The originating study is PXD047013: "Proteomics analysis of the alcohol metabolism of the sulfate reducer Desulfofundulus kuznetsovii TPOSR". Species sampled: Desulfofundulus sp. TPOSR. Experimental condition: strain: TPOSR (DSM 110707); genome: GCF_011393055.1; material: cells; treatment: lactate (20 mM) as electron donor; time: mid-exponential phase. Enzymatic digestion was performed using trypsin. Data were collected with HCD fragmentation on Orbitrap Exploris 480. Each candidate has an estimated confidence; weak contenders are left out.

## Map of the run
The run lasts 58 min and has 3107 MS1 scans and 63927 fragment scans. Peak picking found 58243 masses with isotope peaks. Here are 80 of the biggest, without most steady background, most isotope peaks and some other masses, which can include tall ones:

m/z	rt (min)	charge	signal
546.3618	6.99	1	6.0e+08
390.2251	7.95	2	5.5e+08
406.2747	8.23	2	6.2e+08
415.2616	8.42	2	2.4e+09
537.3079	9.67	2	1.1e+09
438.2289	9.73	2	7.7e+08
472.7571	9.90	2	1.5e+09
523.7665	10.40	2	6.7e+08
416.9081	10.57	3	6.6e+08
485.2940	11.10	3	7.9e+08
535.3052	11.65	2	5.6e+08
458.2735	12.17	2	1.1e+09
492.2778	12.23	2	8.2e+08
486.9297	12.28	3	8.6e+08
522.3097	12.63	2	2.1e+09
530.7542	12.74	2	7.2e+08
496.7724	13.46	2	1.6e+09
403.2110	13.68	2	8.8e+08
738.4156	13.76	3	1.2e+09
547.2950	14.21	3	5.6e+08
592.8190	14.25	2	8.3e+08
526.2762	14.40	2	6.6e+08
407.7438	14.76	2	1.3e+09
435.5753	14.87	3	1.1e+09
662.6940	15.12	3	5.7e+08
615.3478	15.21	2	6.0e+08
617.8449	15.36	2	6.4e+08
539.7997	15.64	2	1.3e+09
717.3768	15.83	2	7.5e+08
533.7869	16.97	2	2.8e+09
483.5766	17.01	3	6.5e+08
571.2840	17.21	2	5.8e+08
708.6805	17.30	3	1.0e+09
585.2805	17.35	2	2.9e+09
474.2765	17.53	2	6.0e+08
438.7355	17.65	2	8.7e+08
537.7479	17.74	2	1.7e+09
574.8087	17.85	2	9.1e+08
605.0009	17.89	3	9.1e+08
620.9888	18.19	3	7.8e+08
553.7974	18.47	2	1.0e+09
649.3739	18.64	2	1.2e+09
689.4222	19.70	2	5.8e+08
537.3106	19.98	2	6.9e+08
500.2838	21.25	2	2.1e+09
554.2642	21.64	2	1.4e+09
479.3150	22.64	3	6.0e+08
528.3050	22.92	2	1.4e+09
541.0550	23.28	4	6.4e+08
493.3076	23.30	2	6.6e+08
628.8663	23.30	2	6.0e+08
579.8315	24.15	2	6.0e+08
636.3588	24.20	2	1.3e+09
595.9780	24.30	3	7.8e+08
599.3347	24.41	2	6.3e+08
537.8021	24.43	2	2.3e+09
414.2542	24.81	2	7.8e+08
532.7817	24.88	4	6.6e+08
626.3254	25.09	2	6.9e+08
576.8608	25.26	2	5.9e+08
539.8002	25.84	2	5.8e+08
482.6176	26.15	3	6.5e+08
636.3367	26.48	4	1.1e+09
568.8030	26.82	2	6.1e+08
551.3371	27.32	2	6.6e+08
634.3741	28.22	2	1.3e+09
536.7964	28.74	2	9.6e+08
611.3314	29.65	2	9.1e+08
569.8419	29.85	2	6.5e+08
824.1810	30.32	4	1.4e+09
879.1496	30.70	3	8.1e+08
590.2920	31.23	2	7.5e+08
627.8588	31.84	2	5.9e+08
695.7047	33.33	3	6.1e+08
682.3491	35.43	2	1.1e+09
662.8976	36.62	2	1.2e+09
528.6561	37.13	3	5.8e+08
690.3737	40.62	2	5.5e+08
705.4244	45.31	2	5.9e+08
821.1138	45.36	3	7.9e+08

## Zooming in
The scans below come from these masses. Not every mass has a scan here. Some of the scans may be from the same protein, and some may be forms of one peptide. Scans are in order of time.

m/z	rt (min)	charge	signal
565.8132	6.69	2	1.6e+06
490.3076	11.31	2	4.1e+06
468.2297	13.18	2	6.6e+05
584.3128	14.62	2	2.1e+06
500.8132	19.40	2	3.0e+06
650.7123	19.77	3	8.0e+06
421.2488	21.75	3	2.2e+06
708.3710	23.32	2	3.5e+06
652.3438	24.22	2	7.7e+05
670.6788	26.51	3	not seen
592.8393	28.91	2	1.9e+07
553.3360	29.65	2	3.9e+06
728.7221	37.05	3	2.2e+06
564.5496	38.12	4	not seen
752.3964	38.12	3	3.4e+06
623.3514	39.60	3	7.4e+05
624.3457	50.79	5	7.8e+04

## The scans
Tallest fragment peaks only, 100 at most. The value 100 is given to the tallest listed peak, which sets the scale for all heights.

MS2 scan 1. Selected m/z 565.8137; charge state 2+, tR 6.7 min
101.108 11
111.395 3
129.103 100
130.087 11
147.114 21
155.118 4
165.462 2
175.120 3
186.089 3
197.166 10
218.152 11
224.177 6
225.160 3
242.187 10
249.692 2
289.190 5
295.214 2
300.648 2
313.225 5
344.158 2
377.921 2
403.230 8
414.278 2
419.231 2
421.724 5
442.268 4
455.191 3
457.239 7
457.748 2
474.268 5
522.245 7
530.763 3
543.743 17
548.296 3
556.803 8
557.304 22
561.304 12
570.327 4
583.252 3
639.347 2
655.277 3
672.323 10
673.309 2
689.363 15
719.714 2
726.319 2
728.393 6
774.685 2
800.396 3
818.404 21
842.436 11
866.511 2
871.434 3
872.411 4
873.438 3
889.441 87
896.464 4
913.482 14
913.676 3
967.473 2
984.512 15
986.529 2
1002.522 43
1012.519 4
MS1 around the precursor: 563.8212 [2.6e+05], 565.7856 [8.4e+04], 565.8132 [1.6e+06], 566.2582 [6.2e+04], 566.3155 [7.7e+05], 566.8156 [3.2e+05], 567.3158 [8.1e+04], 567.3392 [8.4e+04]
ID: KLAEQSANAAK
Confidence: secure
Fragment annotation: {"147.114": "y1", "218.152": "y2", "289.190": "y3", "403.230": "y4", "474.268": "y5", "561.304": "y6", "689.363": "y7", "818.404": "y8", "889.441": "y9", "1002.522": "y10", "242.187": "b2", "313.225": "b3", "442.268": "b4", "570.327": "b5", "728.393": "b7", "842.436": "b8", "421.724": "b8++", "913.482": "b9", "457.239": "b9++", "984.512": "b10", "129.103": "y1-H2O", "130.087": "y1-NH3", "672.323": "y7-NH3", "800.396": "y8-H2O", "871.434": "y9-H2O", "872.411": "y9-NH3", "224.177": "b2-H2O", "225.160": "b2-NH3", "295.214": "b3-H2O", "639.347": "b6-H2O", "896.464": "b9-NH3", "967.473": "b10-NH3", "101.108": "a1", "556.803": "precursor-H2O++", "557.304": "precursor-NH3++", "186.089": "AN internal", "344.158": "SANA internal"}

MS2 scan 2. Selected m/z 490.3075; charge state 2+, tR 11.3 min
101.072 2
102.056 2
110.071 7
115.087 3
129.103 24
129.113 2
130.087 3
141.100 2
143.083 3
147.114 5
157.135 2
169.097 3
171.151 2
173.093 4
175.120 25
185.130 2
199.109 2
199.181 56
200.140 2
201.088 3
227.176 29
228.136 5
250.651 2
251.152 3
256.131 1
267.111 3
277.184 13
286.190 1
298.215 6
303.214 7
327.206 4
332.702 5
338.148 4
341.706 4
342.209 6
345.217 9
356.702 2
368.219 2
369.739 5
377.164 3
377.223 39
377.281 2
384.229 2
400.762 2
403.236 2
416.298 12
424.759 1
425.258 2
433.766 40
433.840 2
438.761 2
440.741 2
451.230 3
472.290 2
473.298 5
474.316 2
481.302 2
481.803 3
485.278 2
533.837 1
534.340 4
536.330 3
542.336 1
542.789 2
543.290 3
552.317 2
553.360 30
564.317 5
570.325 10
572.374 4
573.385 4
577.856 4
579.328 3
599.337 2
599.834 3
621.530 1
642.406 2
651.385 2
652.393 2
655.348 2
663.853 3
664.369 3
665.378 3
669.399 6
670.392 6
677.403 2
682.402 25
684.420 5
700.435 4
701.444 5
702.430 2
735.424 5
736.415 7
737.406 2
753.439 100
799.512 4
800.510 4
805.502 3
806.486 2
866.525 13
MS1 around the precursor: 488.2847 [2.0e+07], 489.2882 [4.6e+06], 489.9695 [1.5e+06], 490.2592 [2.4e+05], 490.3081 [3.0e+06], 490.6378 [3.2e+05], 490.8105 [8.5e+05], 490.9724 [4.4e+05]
ID: LLAEHLKR
Confidence: favoured
Runners-up: LLEAHLKR (outside chance)
Fragment annotation (best match): {"175.120": "y1", "303.214": "y2", "416.298": "y3", "553.360": "y4", "277.184": "y4++", "682.402": "y5", "341.706": "y5++", "753.439": "y6", "377.223": "y6++", "866.525": "y7", "433.766": "y7++", "227.176": "b2", "298.215": "b3", "564.317": "b5", "677.403": "b6", "805.502": "b7", "286.190": "y2-NH3", "536.330": "y4-NH3", "665.378": "y5-NH3", "332.702": "y5-H2O++", "735.424": "y6-H2O", "736.415": "y6-NH3", "368.219": "y6-H2O++", "424.759": "y7-H2O++", "199.181": "a2", "481.302": "precursor-H2O++", "157.135": "LA-CO internal", "173.093": "AE-CO internal", "185.130": "LA internal", "201.088": "AE internal", "251.152": "HL internal", "267.111": "EH internal", "338.148": "AEH internal", "451.230": "LAEH internal", "102.056": "immonium E", "110.071": "immonium H", "129.113": "immonium R"}

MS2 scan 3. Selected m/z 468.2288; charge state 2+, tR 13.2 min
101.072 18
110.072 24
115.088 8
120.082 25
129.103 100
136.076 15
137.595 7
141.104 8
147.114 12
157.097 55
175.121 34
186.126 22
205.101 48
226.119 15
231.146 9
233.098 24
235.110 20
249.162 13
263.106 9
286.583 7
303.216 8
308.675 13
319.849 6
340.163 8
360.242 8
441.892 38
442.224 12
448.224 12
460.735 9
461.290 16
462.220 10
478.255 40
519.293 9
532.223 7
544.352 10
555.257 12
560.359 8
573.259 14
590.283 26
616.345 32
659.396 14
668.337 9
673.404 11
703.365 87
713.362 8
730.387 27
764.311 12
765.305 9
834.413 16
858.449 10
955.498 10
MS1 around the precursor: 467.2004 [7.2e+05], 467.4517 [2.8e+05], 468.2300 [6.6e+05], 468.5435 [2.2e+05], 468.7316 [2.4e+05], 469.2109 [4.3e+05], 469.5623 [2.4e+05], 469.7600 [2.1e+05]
ID: TMIQDAEK
Confidence: probable
Fragment annotation: {"147.114": "y1", "462.220": "y4", "590.283": "y5", "703.365": "y6", "834.413": "y7", "233.098": "b2", "129.103": "y1-H2O", "573.259": "y5-NH3", "205.101": "a2", "101.072": "immonium Q"}

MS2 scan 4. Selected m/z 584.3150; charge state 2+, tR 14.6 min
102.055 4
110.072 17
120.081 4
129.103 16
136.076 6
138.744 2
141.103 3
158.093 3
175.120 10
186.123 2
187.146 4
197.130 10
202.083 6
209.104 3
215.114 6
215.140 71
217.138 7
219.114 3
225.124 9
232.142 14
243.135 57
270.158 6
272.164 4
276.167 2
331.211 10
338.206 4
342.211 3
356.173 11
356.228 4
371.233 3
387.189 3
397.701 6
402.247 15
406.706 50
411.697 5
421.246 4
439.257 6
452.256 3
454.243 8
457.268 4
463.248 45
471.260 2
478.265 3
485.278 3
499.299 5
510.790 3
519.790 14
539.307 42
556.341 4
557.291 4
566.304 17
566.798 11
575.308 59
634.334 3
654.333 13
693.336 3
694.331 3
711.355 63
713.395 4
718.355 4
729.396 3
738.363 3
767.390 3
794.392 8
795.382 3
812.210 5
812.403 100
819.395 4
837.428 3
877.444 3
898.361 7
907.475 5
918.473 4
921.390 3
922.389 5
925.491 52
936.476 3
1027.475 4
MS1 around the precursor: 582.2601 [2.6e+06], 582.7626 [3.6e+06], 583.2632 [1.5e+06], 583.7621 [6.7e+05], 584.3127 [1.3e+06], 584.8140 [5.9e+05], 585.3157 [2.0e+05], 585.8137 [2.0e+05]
ID: ELLTGDHAVGR
Confidence: secure
Fragment annotation: {"175.120": "y1", "232.142": "y2", "331.211": "y3", "402.247": "y4", "539.307": "y5", "270.158": "y5++", "654.333": "y6", "711.355": "y7", "812.403": "y8", "406.706": "y8++", "925.491": "y9", "463.248": "y9++", "519.790": "y10++", "243.135": "b2", "457.268": "b4", "936.476": "b9", "158.093": "y1-NH3", "215.114": "y2-NH3", "694.331": "y7-NH3", "794.392": "y8-H2O", "795.382": "y8-NH3", "397.701": "y8-H2O++", "907.475": "y9-H2O", "454.243": "y9-H2O++", "510.790": "y10-H2O++", "225.124": "b2-H2O", "338.206": "b3-H2O", "439.257": "b4-H2O", "918.473": "b9-H2O", "102.055": "a1", "215.140": "a2", "575.308": "precursor-H2O++", "209.104": "HA internal", "272.164": "LTG internal", "387.189": "LTGD internal", "110.072": "immonium H"}

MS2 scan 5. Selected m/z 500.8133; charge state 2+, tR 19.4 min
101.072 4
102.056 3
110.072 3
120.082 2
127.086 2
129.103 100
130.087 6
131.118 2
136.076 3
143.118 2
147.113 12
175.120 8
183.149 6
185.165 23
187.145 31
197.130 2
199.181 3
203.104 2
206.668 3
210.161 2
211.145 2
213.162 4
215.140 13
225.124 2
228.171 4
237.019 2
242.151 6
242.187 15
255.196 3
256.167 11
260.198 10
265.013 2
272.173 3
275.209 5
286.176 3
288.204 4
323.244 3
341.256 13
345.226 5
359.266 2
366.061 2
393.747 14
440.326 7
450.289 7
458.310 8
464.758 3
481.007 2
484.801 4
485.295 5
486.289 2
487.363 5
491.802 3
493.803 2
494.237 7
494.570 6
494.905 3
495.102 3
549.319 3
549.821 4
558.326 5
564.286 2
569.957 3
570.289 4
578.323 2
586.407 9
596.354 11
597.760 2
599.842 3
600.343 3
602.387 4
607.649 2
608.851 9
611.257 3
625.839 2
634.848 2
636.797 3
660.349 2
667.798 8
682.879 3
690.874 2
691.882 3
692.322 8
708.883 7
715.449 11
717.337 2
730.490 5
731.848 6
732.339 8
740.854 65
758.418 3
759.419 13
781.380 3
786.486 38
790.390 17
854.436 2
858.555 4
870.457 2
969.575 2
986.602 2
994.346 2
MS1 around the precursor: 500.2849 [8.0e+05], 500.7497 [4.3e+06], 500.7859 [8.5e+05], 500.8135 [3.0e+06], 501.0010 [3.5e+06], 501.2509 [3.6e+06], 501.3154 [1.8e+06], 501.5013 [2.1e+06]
ID: TLAEKIGLR
Confidence: secure
Fragment annotation: {"175.120": "y1", "288.204": "y2", "345.226": "y3", "458.310": "y4", "586.407": "y5", "715.449": "y6", "786.486": "y7", "393.747": "y7++", "450.289": "y8++", "215.140": "b2", "286.176": "b3", "197.130": "b2-H2O", "187.145": "a2", "491.802": "precursor-H2O++", "102.056": "immonium E"}

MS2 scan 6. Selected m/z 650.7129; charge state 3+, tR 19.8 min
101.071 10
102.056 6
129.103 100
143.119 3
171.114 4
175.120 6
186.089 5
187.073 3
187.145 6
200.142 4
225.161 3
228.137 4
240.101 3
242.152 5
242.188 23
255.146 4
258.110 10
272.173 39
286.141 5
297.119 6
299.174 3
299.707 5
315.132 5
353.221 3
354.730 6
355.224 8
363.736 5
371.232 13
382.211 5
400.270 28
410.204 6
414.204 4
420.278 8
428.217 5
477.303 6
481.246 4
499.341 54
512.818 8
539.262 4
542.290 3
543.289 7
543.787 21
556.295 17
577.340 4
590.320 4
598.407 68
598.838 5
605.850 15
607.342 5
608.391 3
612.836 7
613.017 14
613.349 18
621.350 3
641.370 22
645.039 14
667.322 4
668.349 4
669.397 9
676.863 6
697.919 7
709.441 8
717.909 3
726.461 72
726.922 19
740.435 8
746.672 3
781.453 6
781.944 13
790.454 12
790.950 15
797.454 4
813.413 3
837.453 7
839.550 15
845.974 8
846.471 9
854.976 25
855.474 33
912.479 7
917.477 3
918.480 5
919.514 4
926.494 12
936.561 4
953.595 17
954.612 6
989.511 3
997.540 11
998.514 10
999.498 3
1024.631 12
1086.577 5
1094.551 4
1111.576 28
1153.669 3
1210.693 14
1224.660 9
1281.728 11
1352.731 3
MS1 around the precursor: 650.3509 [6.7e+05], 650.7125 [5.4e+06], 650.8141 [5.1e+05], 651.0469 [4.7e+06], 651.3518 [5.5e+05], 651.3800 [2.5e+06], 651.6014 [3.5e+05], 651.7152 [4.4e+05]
ID: no reliable match

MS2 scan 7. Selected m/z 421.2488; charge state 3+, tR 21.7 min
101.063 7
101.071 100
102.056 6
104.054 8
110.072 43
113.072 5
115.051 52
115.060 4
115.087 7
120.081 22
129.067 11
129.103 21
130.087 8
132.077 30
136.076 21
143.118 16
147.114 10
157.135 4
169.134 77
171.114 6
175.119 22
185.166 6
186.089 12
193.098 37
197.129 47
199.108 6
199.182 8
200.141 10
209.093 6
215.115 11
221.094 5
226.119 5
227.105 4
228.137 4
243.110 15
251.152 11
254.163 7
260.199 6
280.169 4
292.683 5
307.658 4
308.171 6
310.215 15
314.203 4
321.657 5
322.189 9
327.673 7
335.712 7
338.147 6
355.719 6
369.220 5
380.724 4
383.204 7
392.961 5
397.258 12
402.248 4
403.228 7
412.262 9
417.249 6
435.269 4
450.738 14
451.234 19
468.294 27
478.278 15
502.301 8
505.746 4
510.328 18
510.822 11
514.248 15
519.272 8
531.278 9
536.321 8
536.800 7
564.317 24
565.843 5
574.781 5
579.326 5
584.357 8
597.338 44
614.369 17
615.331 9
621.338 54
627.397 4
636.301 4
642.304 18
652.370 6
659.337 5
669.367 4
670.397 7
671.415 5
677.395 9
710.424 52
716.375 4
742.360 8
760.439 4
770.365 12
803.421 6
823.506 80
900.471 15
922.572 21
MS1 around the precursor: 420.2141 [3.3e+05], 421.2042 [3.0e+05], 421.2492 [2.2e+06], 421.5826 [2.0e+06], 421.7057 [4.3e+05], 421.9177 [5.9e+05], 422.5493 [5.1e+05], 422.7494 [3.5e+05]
ID: GGQPVLLEAHLK
Confidence: secure
Fragment annotation: {"147.114": "y1", "260.199": "y2", "397.258": "y3", "468.294": "y4", "597.338": "y5", "710.424": "y6", "355.719": "y6++", "823.506": "y7", "412.262": "y7++", "922.572": "y8", "510.328": "y9++", "115.051": "b2", "243.110": "b3", "129.103": "y1-H2O", "130.087": "y1-NH3", "579.326": "y5-H2O", "565.843": "y10-NH3++", "215.115": "a3", "310.215": "PVL internal", "322.189": "AHL internal", "338.147": "EAH internal", "451.234": "LEAH internal", "101.071": "immonium Q", "102.056": "immonium E", "110.072": "immonium H"}

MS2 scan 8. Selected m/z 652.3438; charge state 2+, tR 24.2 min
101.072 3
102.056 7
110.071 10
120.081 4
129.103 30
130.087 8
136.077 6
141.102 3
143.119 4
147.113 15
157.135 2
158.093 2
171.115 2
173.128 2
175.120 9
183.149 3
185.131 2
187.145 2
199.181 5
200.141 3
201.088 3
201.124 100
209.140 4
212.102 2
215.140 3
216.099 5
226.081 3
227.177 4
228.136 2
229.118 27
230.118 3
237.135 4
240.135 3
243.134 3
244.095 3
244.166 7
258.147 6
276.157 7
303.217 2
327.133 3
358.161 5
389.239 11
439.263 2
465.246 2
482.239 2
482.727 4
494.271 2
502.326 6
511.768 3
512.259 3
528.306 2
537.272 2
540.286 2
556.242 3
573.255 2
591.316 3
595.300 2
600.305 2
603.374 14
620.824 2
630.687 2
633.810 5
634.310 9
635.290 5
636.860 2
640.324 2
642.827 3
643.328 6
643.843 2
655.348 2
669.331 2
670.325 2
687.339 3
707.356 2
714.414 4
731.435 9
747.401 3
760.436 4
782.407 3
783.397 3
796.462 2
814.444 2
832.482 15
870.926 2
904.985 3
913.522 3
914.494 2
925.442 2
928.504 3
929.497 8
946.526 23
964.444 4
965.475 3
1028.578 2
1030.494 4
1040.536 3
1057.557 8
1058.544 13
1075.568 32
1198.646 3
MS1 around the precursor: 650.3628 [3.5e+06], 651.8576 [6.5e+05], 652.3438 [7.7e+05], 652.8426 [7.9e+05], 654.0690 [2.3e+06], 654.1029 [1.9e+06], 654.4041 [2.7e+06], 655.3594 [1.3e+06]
ID: DIENTQTLLEK
Confidence: secure
Fragment annotation: {"147.113": "y1", "276.157": "y2", "389.239": "y3", "502.326": "y4", "603.374": "y5", "731.435": "y6", "832.482": "y7", "946.526": "y8", "1075.568": "y9", "229.118": "b2", "358.161": "b3", "573.255": "b5", "129.103": "y1-H2O", "130.087": "y1-NH3", "258.147": "y2-H2O", "714.414": "y6-NH3", "928.504": "y8-H2O", "929.497": "y8-NH3", "1057.557": "y9-H2O", "1058.544": "y9-NH3", "201.124": "a2", "187.145": "TL-CO internal", "199.181": "LL-CO internal", "215.140": "TL internal", "216.099": "NT internal", "226.081": "EN-H2O internal", "227.177": "LL internal", "243.134": "IE internal", "244.095": "EN internal", "101.072": "immonium Q", "102.056": "immonium E"}

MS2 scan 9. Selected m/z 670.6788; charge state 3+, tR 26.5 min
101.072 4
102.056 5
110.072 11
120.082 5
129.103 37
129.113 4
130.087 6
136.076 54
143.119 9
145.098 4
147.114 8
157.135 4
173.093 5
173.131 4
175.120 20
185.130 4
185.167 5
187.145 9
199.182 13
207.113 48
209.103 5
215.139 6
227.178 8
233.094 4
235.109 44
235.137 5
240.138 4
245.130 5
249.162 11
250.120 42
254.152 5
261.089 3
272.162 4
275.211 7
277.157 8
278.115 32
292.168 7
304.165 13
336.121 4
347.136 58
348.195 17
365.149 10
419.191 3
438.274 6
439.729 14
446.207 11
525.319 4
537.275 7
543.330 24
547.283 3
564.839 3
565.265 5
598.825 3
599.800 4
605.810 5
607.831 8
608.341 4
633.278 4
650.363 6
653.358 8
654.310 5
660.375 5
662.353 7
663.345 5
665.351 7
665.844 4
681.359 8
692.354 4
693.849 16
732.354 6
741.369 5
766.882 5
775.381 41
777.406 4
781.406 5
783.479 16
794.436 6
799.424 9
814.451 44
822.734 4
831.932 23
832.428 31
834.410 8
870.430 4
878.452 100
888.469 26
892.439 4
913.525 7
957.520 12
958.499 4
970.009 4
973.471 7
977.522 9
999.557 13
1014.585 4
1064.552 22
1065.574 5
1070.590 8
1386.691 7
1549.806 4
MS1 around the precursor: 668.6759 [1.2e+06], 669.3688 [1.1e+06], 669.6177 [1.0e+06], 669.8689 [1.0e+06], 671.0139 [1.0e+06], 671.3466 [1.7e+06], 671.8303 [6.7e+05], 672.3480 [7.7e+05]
ID: AYLLYGDEKYLNEYKK
Confidence: secure
Fragment annotation: {"147.114": "y1", "275.211": "y2", "438.274": "y3", "794.436": "y6", "957.520": "y7", "607.831": "y9++", "1386.691": "y11", "693.849": "y11++", "775.381": "y12++", "831.932": "y13++", "888.469": "y14++", "970.009": "y15++", "235.109": "b2", "348.195": "b3", "681.359": "b6", "665.351": "b11++", "129.103": "y1-H2O", "130.087": "y1-NH3", "777.406": "y6-NH3", "598.825": "y9-H2O++", "766.882": "y12-NH3++", "663.345": "b6-H2O", "599.800": "b10-H2O++", "207.113": "a2", "336.121": "YGD internal", "102.056": "immonium E", "136.076": "immonium Y", "832.428": "y13++ M+1"}

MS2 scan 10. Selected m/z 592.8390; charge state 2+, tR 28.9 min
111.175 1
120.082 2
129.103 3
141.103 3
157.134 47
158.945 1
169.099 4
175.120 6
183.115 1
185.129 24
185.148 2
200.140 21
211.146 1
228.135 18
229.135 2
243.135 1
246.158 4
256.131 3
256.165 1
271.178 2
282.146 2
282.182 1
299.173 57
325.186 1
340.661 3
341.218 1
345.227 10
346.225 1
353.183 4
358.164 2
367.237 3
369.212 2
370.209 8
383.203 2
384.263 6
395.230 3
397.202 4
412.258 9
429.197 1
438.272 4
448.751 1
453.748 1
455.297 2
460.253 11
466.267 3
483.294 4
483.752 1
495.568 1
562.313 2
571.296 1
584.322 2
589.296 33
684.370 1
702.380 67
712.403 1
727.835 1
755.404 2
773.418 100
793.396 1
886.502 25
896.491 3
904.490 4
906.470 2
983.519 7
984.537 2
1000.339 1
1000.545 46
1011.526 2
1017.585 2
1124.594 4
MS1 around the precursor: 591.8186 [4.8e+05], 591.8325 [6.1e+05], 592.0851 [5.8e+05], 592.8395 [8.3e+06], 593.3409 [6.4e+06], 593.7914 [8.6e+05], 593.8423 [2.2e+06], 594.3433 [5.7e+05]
ID: AINLAIEDVAR
Confidence: secure
Fragment annotation: {"175.120": "y1", "246.158": "y2", "345.227": "y3", "460.253": "y4", "589.296": "y5", "702.380": "y6", "773.418": "y7", "886.502": "y8", "1000.545": "y9", "185.129": "b2", "299.173": "b3", "412.258": "b4", "483.294": "b5", "684.370": "y6-H2O", "755.404": "y7-H2O", "983.519": "y9-NH3", "282.146": "b3-NH3", "395.230": "b4-NH3", "466.267": "b5-NH3", "157.134": "a2", "271.178": "a3", "384.263": "a4", "455.297": "a5", "584.322": "precursor-NH3++", "200.140": "IN-CO internal", "228.135": "IN internal", "243.135": "IE internal", "341.218": "INL internal", "358.164": "IED internal", "429.197": "AIED internal"}

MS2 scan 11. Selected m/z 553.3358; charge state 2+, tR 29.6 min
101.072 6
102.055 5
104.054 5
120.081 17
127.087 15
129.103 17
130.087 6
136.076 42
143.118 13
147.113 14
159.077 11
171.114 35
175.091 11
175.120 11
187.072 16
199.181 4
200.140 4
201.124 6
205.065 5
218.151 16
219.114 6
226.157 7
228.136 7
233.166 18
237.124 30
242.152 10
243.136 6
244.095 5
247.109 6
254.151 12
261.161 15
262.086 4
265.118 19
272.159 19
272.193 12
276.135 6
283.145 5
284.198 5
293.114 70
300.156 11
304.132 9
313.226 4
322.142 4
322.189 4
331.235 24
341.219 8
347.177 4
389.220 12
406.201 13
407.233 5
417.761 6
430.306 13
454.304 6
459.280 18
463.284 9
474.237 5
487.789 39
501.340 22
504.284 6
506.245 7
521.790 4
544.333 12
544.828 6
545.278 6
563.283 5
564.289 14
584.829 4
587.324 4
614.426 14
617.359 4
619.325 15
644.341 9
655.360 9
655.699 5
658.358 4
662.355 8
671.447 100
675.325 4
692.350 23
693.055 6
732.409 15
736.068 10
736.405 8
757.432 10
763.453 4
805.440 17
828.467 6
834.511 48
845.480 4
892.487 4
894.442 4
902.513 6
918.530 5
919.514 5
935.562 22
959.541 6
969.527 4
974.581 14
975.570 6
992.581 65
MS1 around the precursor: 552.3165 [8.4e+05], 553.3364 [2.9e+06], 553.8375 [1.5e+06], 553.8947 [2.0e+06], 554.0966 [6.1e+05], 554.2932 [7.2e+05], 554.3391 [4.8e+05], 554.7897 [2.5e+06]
ID: IGTYGLAVLAK
Confidence: secure
Fragment annotation: {"147.113": "y1", "218.151": "y2", "331.235": "y3", "430.306": "y4", "501.340": "y5", "614.426": "y6", "671.447": "y7", "834.511": "y8", "417.761": "y8++", "935.562": "y9", "992.581": "y10", "171.114": "b2", "272.159": "b3", "129.103": "y1-H2O", "130.087": "y1-NH3", "200.140": "y2-H2O", "201.124": "y2-NH3", "313.226": "y3-H2O", "918.530": "y9-NH3", "459.280": "y9-H2O++", "487.789": "y10-H2O++", "254.151": "b3-H2O", "474.237": "b5-H2O", "587.324": "b6-H2O", "658.358": "b7-H2O", "757.432": "b8-H2O", "143.118": "a2", "544.333": "precursor-H2O++", "544.828": "precursor-NH3++", "159.077": "GT internal", "237.124": "TY-CO internal", "242.152": "GLA internal", "247.109": "TY-H2O internal", "265.118": "TY internal", "284.198": "LAV internal", "304.132": "GTY-H2O internal", "322.142": "GTY internal", "341.219": "GLAV internal", "136.076": "immonium Y"}

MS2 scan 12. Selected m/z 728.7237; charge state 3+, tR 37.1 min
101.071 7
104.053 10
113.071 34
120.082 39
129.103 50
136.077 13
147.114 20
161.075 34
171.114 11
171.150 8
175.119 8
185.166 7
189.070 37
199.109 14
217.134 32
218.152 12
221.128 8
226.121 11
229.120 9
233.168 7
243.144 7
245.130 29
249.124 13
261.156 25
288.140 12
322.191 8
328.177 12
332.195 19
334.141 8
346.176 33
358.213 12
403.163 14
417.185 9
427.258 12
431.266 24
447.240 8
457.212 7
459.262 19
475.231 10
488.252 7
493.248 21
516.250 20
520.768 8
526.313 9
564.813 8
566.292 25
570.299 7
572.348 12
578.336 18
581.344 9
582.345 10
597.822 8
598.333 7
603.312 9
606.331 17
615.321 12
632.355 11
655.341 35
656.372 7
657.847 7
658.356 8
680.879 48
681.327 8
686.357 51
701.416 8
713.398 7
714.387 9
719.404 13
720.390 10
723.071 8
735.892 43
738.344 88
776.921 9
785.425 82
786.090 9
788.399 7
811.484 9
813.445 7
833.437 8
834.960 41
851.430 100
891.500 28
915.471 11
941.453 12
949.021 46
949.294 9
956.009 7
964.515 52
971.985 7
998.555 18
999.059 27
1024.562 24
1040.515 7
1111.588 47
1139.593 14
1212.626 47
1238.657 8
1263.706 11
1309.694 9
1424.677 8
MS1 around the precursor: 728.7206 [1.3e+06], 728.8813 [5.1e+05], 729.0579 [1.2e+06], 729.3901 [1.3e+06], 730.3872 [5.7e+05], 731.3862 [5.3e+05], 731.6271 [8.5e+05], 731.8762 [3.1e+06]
ID: GMVDLVVVGADRIAANGDVANK
Confidence: secure
Fragment annotation: {"147.114": "y1", "261.156": "y2", "332.195": "y3", "431.266": "y4", "603.312": "y6", "788.399": "y8", "564.813": "y11++", "657.847": "y13++", "686.357": "y14++", "735.892": "y15++", "785.425": "y16++", "834.960": "y17++", "891.500": "y18++", "949.021": "y19++", "998.555": "y20++", "189.070": "b2", "288.140": "b3", "403.163": "b4", "516.250": "b5", "615.321": "b6", "714.387": "b7", "813.445": "b8", "129.103": "y1-H2O", "1111.588": "y11-NH3", "776.921": "y16-NH3++", "597.822": "b12-H2O++", "161.075": "a2", "427.258": "VDLV internal", "104.053": "immonium M", "999.059": "y20++ M+1"}

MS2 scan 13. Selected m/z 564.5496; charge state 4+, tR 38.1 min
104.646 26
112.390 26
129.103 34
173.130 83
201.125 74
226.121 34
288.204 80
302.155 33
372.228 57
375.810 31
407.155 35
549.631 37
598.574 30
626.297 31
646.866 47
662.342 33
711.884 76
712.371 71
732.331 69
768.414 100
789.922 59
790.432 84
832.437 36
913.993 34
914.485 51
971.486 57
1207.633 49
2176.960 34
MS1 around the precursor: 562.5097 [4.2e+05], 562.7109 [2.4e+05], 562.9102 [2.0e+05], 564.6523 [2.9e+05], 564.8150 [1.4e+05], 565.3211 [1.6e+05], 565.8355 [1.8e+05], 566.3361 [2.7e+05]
ID: LSLDYQIVDAYKEASRDLR
Confidence: probable
Fragment annotation: {"288.204": "y2", "662.342": "y11++", "711.884": "y12++", "768.414": "y13++", "832.437": "y14++", "971.486": "y16++", "201.125": "b2", "914.485": "b8-H2O", "173.130": "a2", "407.155": "DYQ internal"}

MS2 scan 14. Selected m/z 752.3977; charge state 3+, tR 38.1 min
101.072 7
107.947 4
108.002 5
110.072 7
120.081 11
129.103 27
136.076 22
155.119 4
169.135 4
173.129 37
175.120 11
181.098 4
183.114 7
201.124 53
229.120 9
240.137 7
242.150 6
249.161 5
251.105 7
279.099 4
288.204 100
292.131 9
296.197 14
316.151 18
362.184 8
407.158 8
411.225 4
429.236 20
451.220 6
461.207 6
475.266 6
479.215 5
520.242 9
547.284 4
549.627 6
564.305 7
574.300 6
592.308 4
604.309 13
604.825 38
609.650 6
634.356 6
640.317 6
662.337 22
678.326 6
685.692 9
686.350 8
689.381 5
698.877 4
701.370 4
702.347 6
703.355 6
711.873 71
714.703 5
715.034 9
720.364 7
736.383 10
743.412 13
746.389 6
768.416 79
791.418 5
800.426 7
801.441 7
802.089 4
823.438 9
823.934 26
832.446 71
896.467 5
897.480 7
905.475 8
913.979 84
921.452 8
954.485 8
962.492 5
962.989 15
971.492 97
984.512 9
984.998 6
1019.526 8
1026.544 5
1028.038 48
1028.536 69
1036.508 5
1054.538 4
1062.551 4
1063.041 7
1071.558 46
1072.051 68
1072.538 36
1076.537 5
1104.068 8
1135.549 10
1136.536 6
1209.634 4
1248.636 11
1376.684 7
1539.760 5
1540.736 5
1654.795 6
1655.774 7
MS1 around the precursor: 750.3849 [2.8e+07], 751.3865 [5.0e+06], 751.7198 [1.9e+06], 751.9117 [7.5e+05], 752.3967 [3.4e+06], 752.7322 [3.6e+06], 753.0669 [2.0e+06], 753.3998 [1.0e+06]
Same neutral mass as scan 13, at another charge and at about the same time. The peaks in common include scan 13's b2, y2, y11++, y12++, y13++, y14++ and y16++.
ID: LSLDYQIVDAYKEASRDLR
Confidence: secure
Fragment annotation: {"175.120": "y1", "288.204": "y2", "604.825": "y10++", "662.337": "y11++", "711.873": "y12++", "768.416": "y13++", "832.446": "y14++", "913.979": "y15++", "971.492": "y16++", "1028.038": "y17++", "685.692": "y17+++", "1071.558": "y18++", "714.703": "y18+++", "201.124": "b2", "429.236": "b4", "720.364": "b6", "703.355": "y12-NH3++", "823.438": "y14-H2O++", "823.934": "y14-NH3++", "962.492": "y16-H2O++", "1019.526": "y17-NH3++", "1062.551": "y18-H2O++", "1063.041": "y18-NH3++", "183.114": "b2-H2O", "296.197": "b3-H2O", "411.225": "b4-H2O", "702.347": "b6-H2O", "173.129": "a2", "746.389": "precursor-H2O+++", "229.120": "LD internal", "242.150": "QI internal", "251.105": "DY-CO internal", "279.099": "DY internal", "292.131": "YQ internal", "316.151": "SLD internal", "407.158": "DYQ internal", "479.215": "SLDY internal", "520.242": "LDYQ internal", "101.072": "immonium Q", "136.076": "immonium Y", "715.034": "y18+++ M+1", "1028.536": "y17++ M+1", "1072.051": "y18++ M+1"}

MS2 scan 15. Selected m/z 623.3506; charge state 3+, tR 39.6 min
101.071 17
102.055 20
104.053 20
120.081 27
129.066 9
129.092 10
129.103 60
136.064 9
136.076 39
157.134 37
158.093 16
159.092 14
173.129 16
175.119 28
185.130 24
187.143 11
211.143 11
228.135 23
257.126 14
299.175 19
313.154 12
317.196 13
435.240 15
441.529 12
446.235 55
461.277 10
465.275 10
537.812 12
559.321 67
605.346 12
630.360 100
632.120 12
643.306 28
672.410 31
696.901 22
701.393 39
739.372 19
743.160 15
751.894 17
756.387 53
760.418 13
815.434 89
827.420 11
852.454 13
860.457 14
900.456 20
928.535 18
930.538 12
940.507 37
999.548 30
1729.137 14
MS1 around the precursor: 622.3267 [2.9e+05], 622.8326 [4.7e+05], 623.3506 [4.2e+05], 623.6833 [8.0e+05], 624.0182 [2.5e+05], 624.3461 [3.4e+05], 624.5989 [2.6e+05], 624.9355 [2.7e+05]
ID: IADQTNLLALNAAIEAAR
Confidence: secure
Fragment annotation: {"175.119": "y1", "317.196": "y3", "446.235": "y4", "559.321": "y5", "630.360": "y6", "701.393": "y7", "815.434": "y8", "928.535": "y9", "999.548": "y10", "185.130": "b2", "643.306": "b6", "756.387": "b7", "940.507": "b9", "158.093": "y1-NH3", "739.372": "b7-NH3", "852.454": "b8-NH3", "157.134": "a2", "228.135": "NL internal", "257.126": "NAA internal", "101.071": "immonium Q", "102.055": "immonium E"}

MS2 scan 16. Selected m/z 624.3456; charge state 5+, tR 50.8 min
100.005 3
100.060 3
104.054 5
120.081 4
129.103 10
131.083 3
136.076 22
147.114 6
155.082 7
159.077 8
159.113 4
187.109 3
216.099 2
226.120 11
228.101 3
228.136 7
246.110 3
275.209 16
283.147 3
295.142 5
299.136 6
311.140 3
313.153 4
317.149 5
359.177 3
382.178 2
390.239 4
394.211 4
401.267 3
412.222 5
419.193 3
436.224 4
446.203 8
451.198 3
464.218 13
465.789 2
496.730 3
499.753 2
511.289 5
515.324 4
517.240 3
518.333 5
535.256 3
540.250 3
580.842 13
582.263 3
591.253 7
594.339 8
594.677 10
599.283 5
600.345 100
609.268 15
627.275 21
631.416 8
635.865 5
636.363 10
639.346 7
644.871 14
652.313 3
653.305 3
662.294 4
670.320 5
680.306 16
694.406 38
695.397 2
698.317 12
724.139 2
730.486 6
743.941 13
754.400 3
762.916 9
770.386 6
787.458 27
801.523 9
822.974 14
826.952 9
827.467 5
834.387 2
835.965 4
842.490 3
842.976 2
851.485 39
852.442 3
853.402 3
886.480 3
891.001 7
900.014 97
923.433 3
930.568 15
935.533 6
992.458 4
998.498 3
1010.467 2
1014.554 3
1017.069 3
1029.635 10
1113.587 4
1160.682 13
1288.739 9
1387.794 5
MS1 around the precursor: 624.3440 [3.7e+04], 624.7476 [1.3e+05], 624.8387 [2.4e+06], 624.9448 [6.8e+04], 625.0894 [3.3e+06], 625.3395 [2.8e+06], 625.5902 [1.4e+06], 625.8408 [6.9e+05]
ID: unidentified
Some peaks fit a peptide that may have been co-isolated: TGSAFYAPGASVVQMVEAVLKDKK (4+), giving y1 147.114, b2 159.077, b3 246.110, y2 275.209, b5 464.218, y4 518.333, b6 627.275, y5 631.416, b7 698.317, y6 730.486, y7 801.523, y8 930.568, y9 1029.635, y12 1387.794

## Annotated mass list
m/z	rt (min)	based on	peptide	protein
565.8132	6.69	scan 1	KLAEQSANAAK	Methyl-accepting chemotaxis protein (A0A1M6GK84)
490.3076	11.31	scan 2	LLAEHLKR (uncertain)	-
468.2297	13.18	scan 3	TMIQDAEK	Exopolysaccharide biosynthesis polyprenyl glycosylphosphotransferase (A0A1M6FS87)
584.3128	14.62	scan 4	ELLTGDHAVGR	deoB
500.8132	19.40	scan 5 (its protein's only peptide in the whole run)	TLAEKIGLR	Antitoxin MazE (A0A1M6B7I5) (rests on one peptide)
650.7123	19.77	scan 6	unlabelled	-
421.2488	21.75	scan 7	GGQPVLLEAHLK	Aminodeoxychorismate lyase (A0A6N7IVP0)
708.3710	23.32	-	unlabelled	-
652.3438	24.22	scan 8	DIENTQTLLEK	Methyl-accepting chemotaxis protein (A0A1M6GK84)
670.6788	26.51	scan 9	AYLLYGDEKYLNEYKK	Methyl-accepting chemotaxis protein (A0A1M6GK84)
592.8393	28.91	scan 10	AINLAIEDVAR	Methyl-accepting chemotaxis protein (A0A1M6GK84)
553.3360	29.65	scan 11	IGTYGLAVLAK	mtnA
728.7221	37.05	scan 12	GMVDLVVVGADRIAANGDVANK	mtnA
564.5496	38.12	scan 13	LSLDYQIVDAYKEASRDLR	Methyl-accepting chemotaxis protein (A0A1M6GK84)
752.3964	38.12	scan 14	LSLDYQIVDAYKEASRDLR	Methyl-accepting chemotaxis protein (A0A1M6GK84)
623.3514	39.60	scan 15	IADQTNLLALNAAIEAAR	Methyl-accepting chemotaxis protein (A0A1M6GK84)
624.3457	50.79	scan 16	unlabelled	-

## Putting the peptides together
- Scans 1, 8, 9, 10, 13, 14 and 15: 6 peptides of Methyl-accepting chemotaxis protein (SAMN02745219_01764, A0A1M6GK84, Desulfofundulus thermosubterraneus). These scans cover residues 48-93, 366-383, 400-410 and 453-463 of its 519 residues.
- Scans 11 and 12: 2 peptides of Methylthioribose-1-phosphate isomerase (mtnA, A0A1M6EJI4, Desulfofundulus thermosubterraneus). These scans cover residues 225-257 of its 344 residues.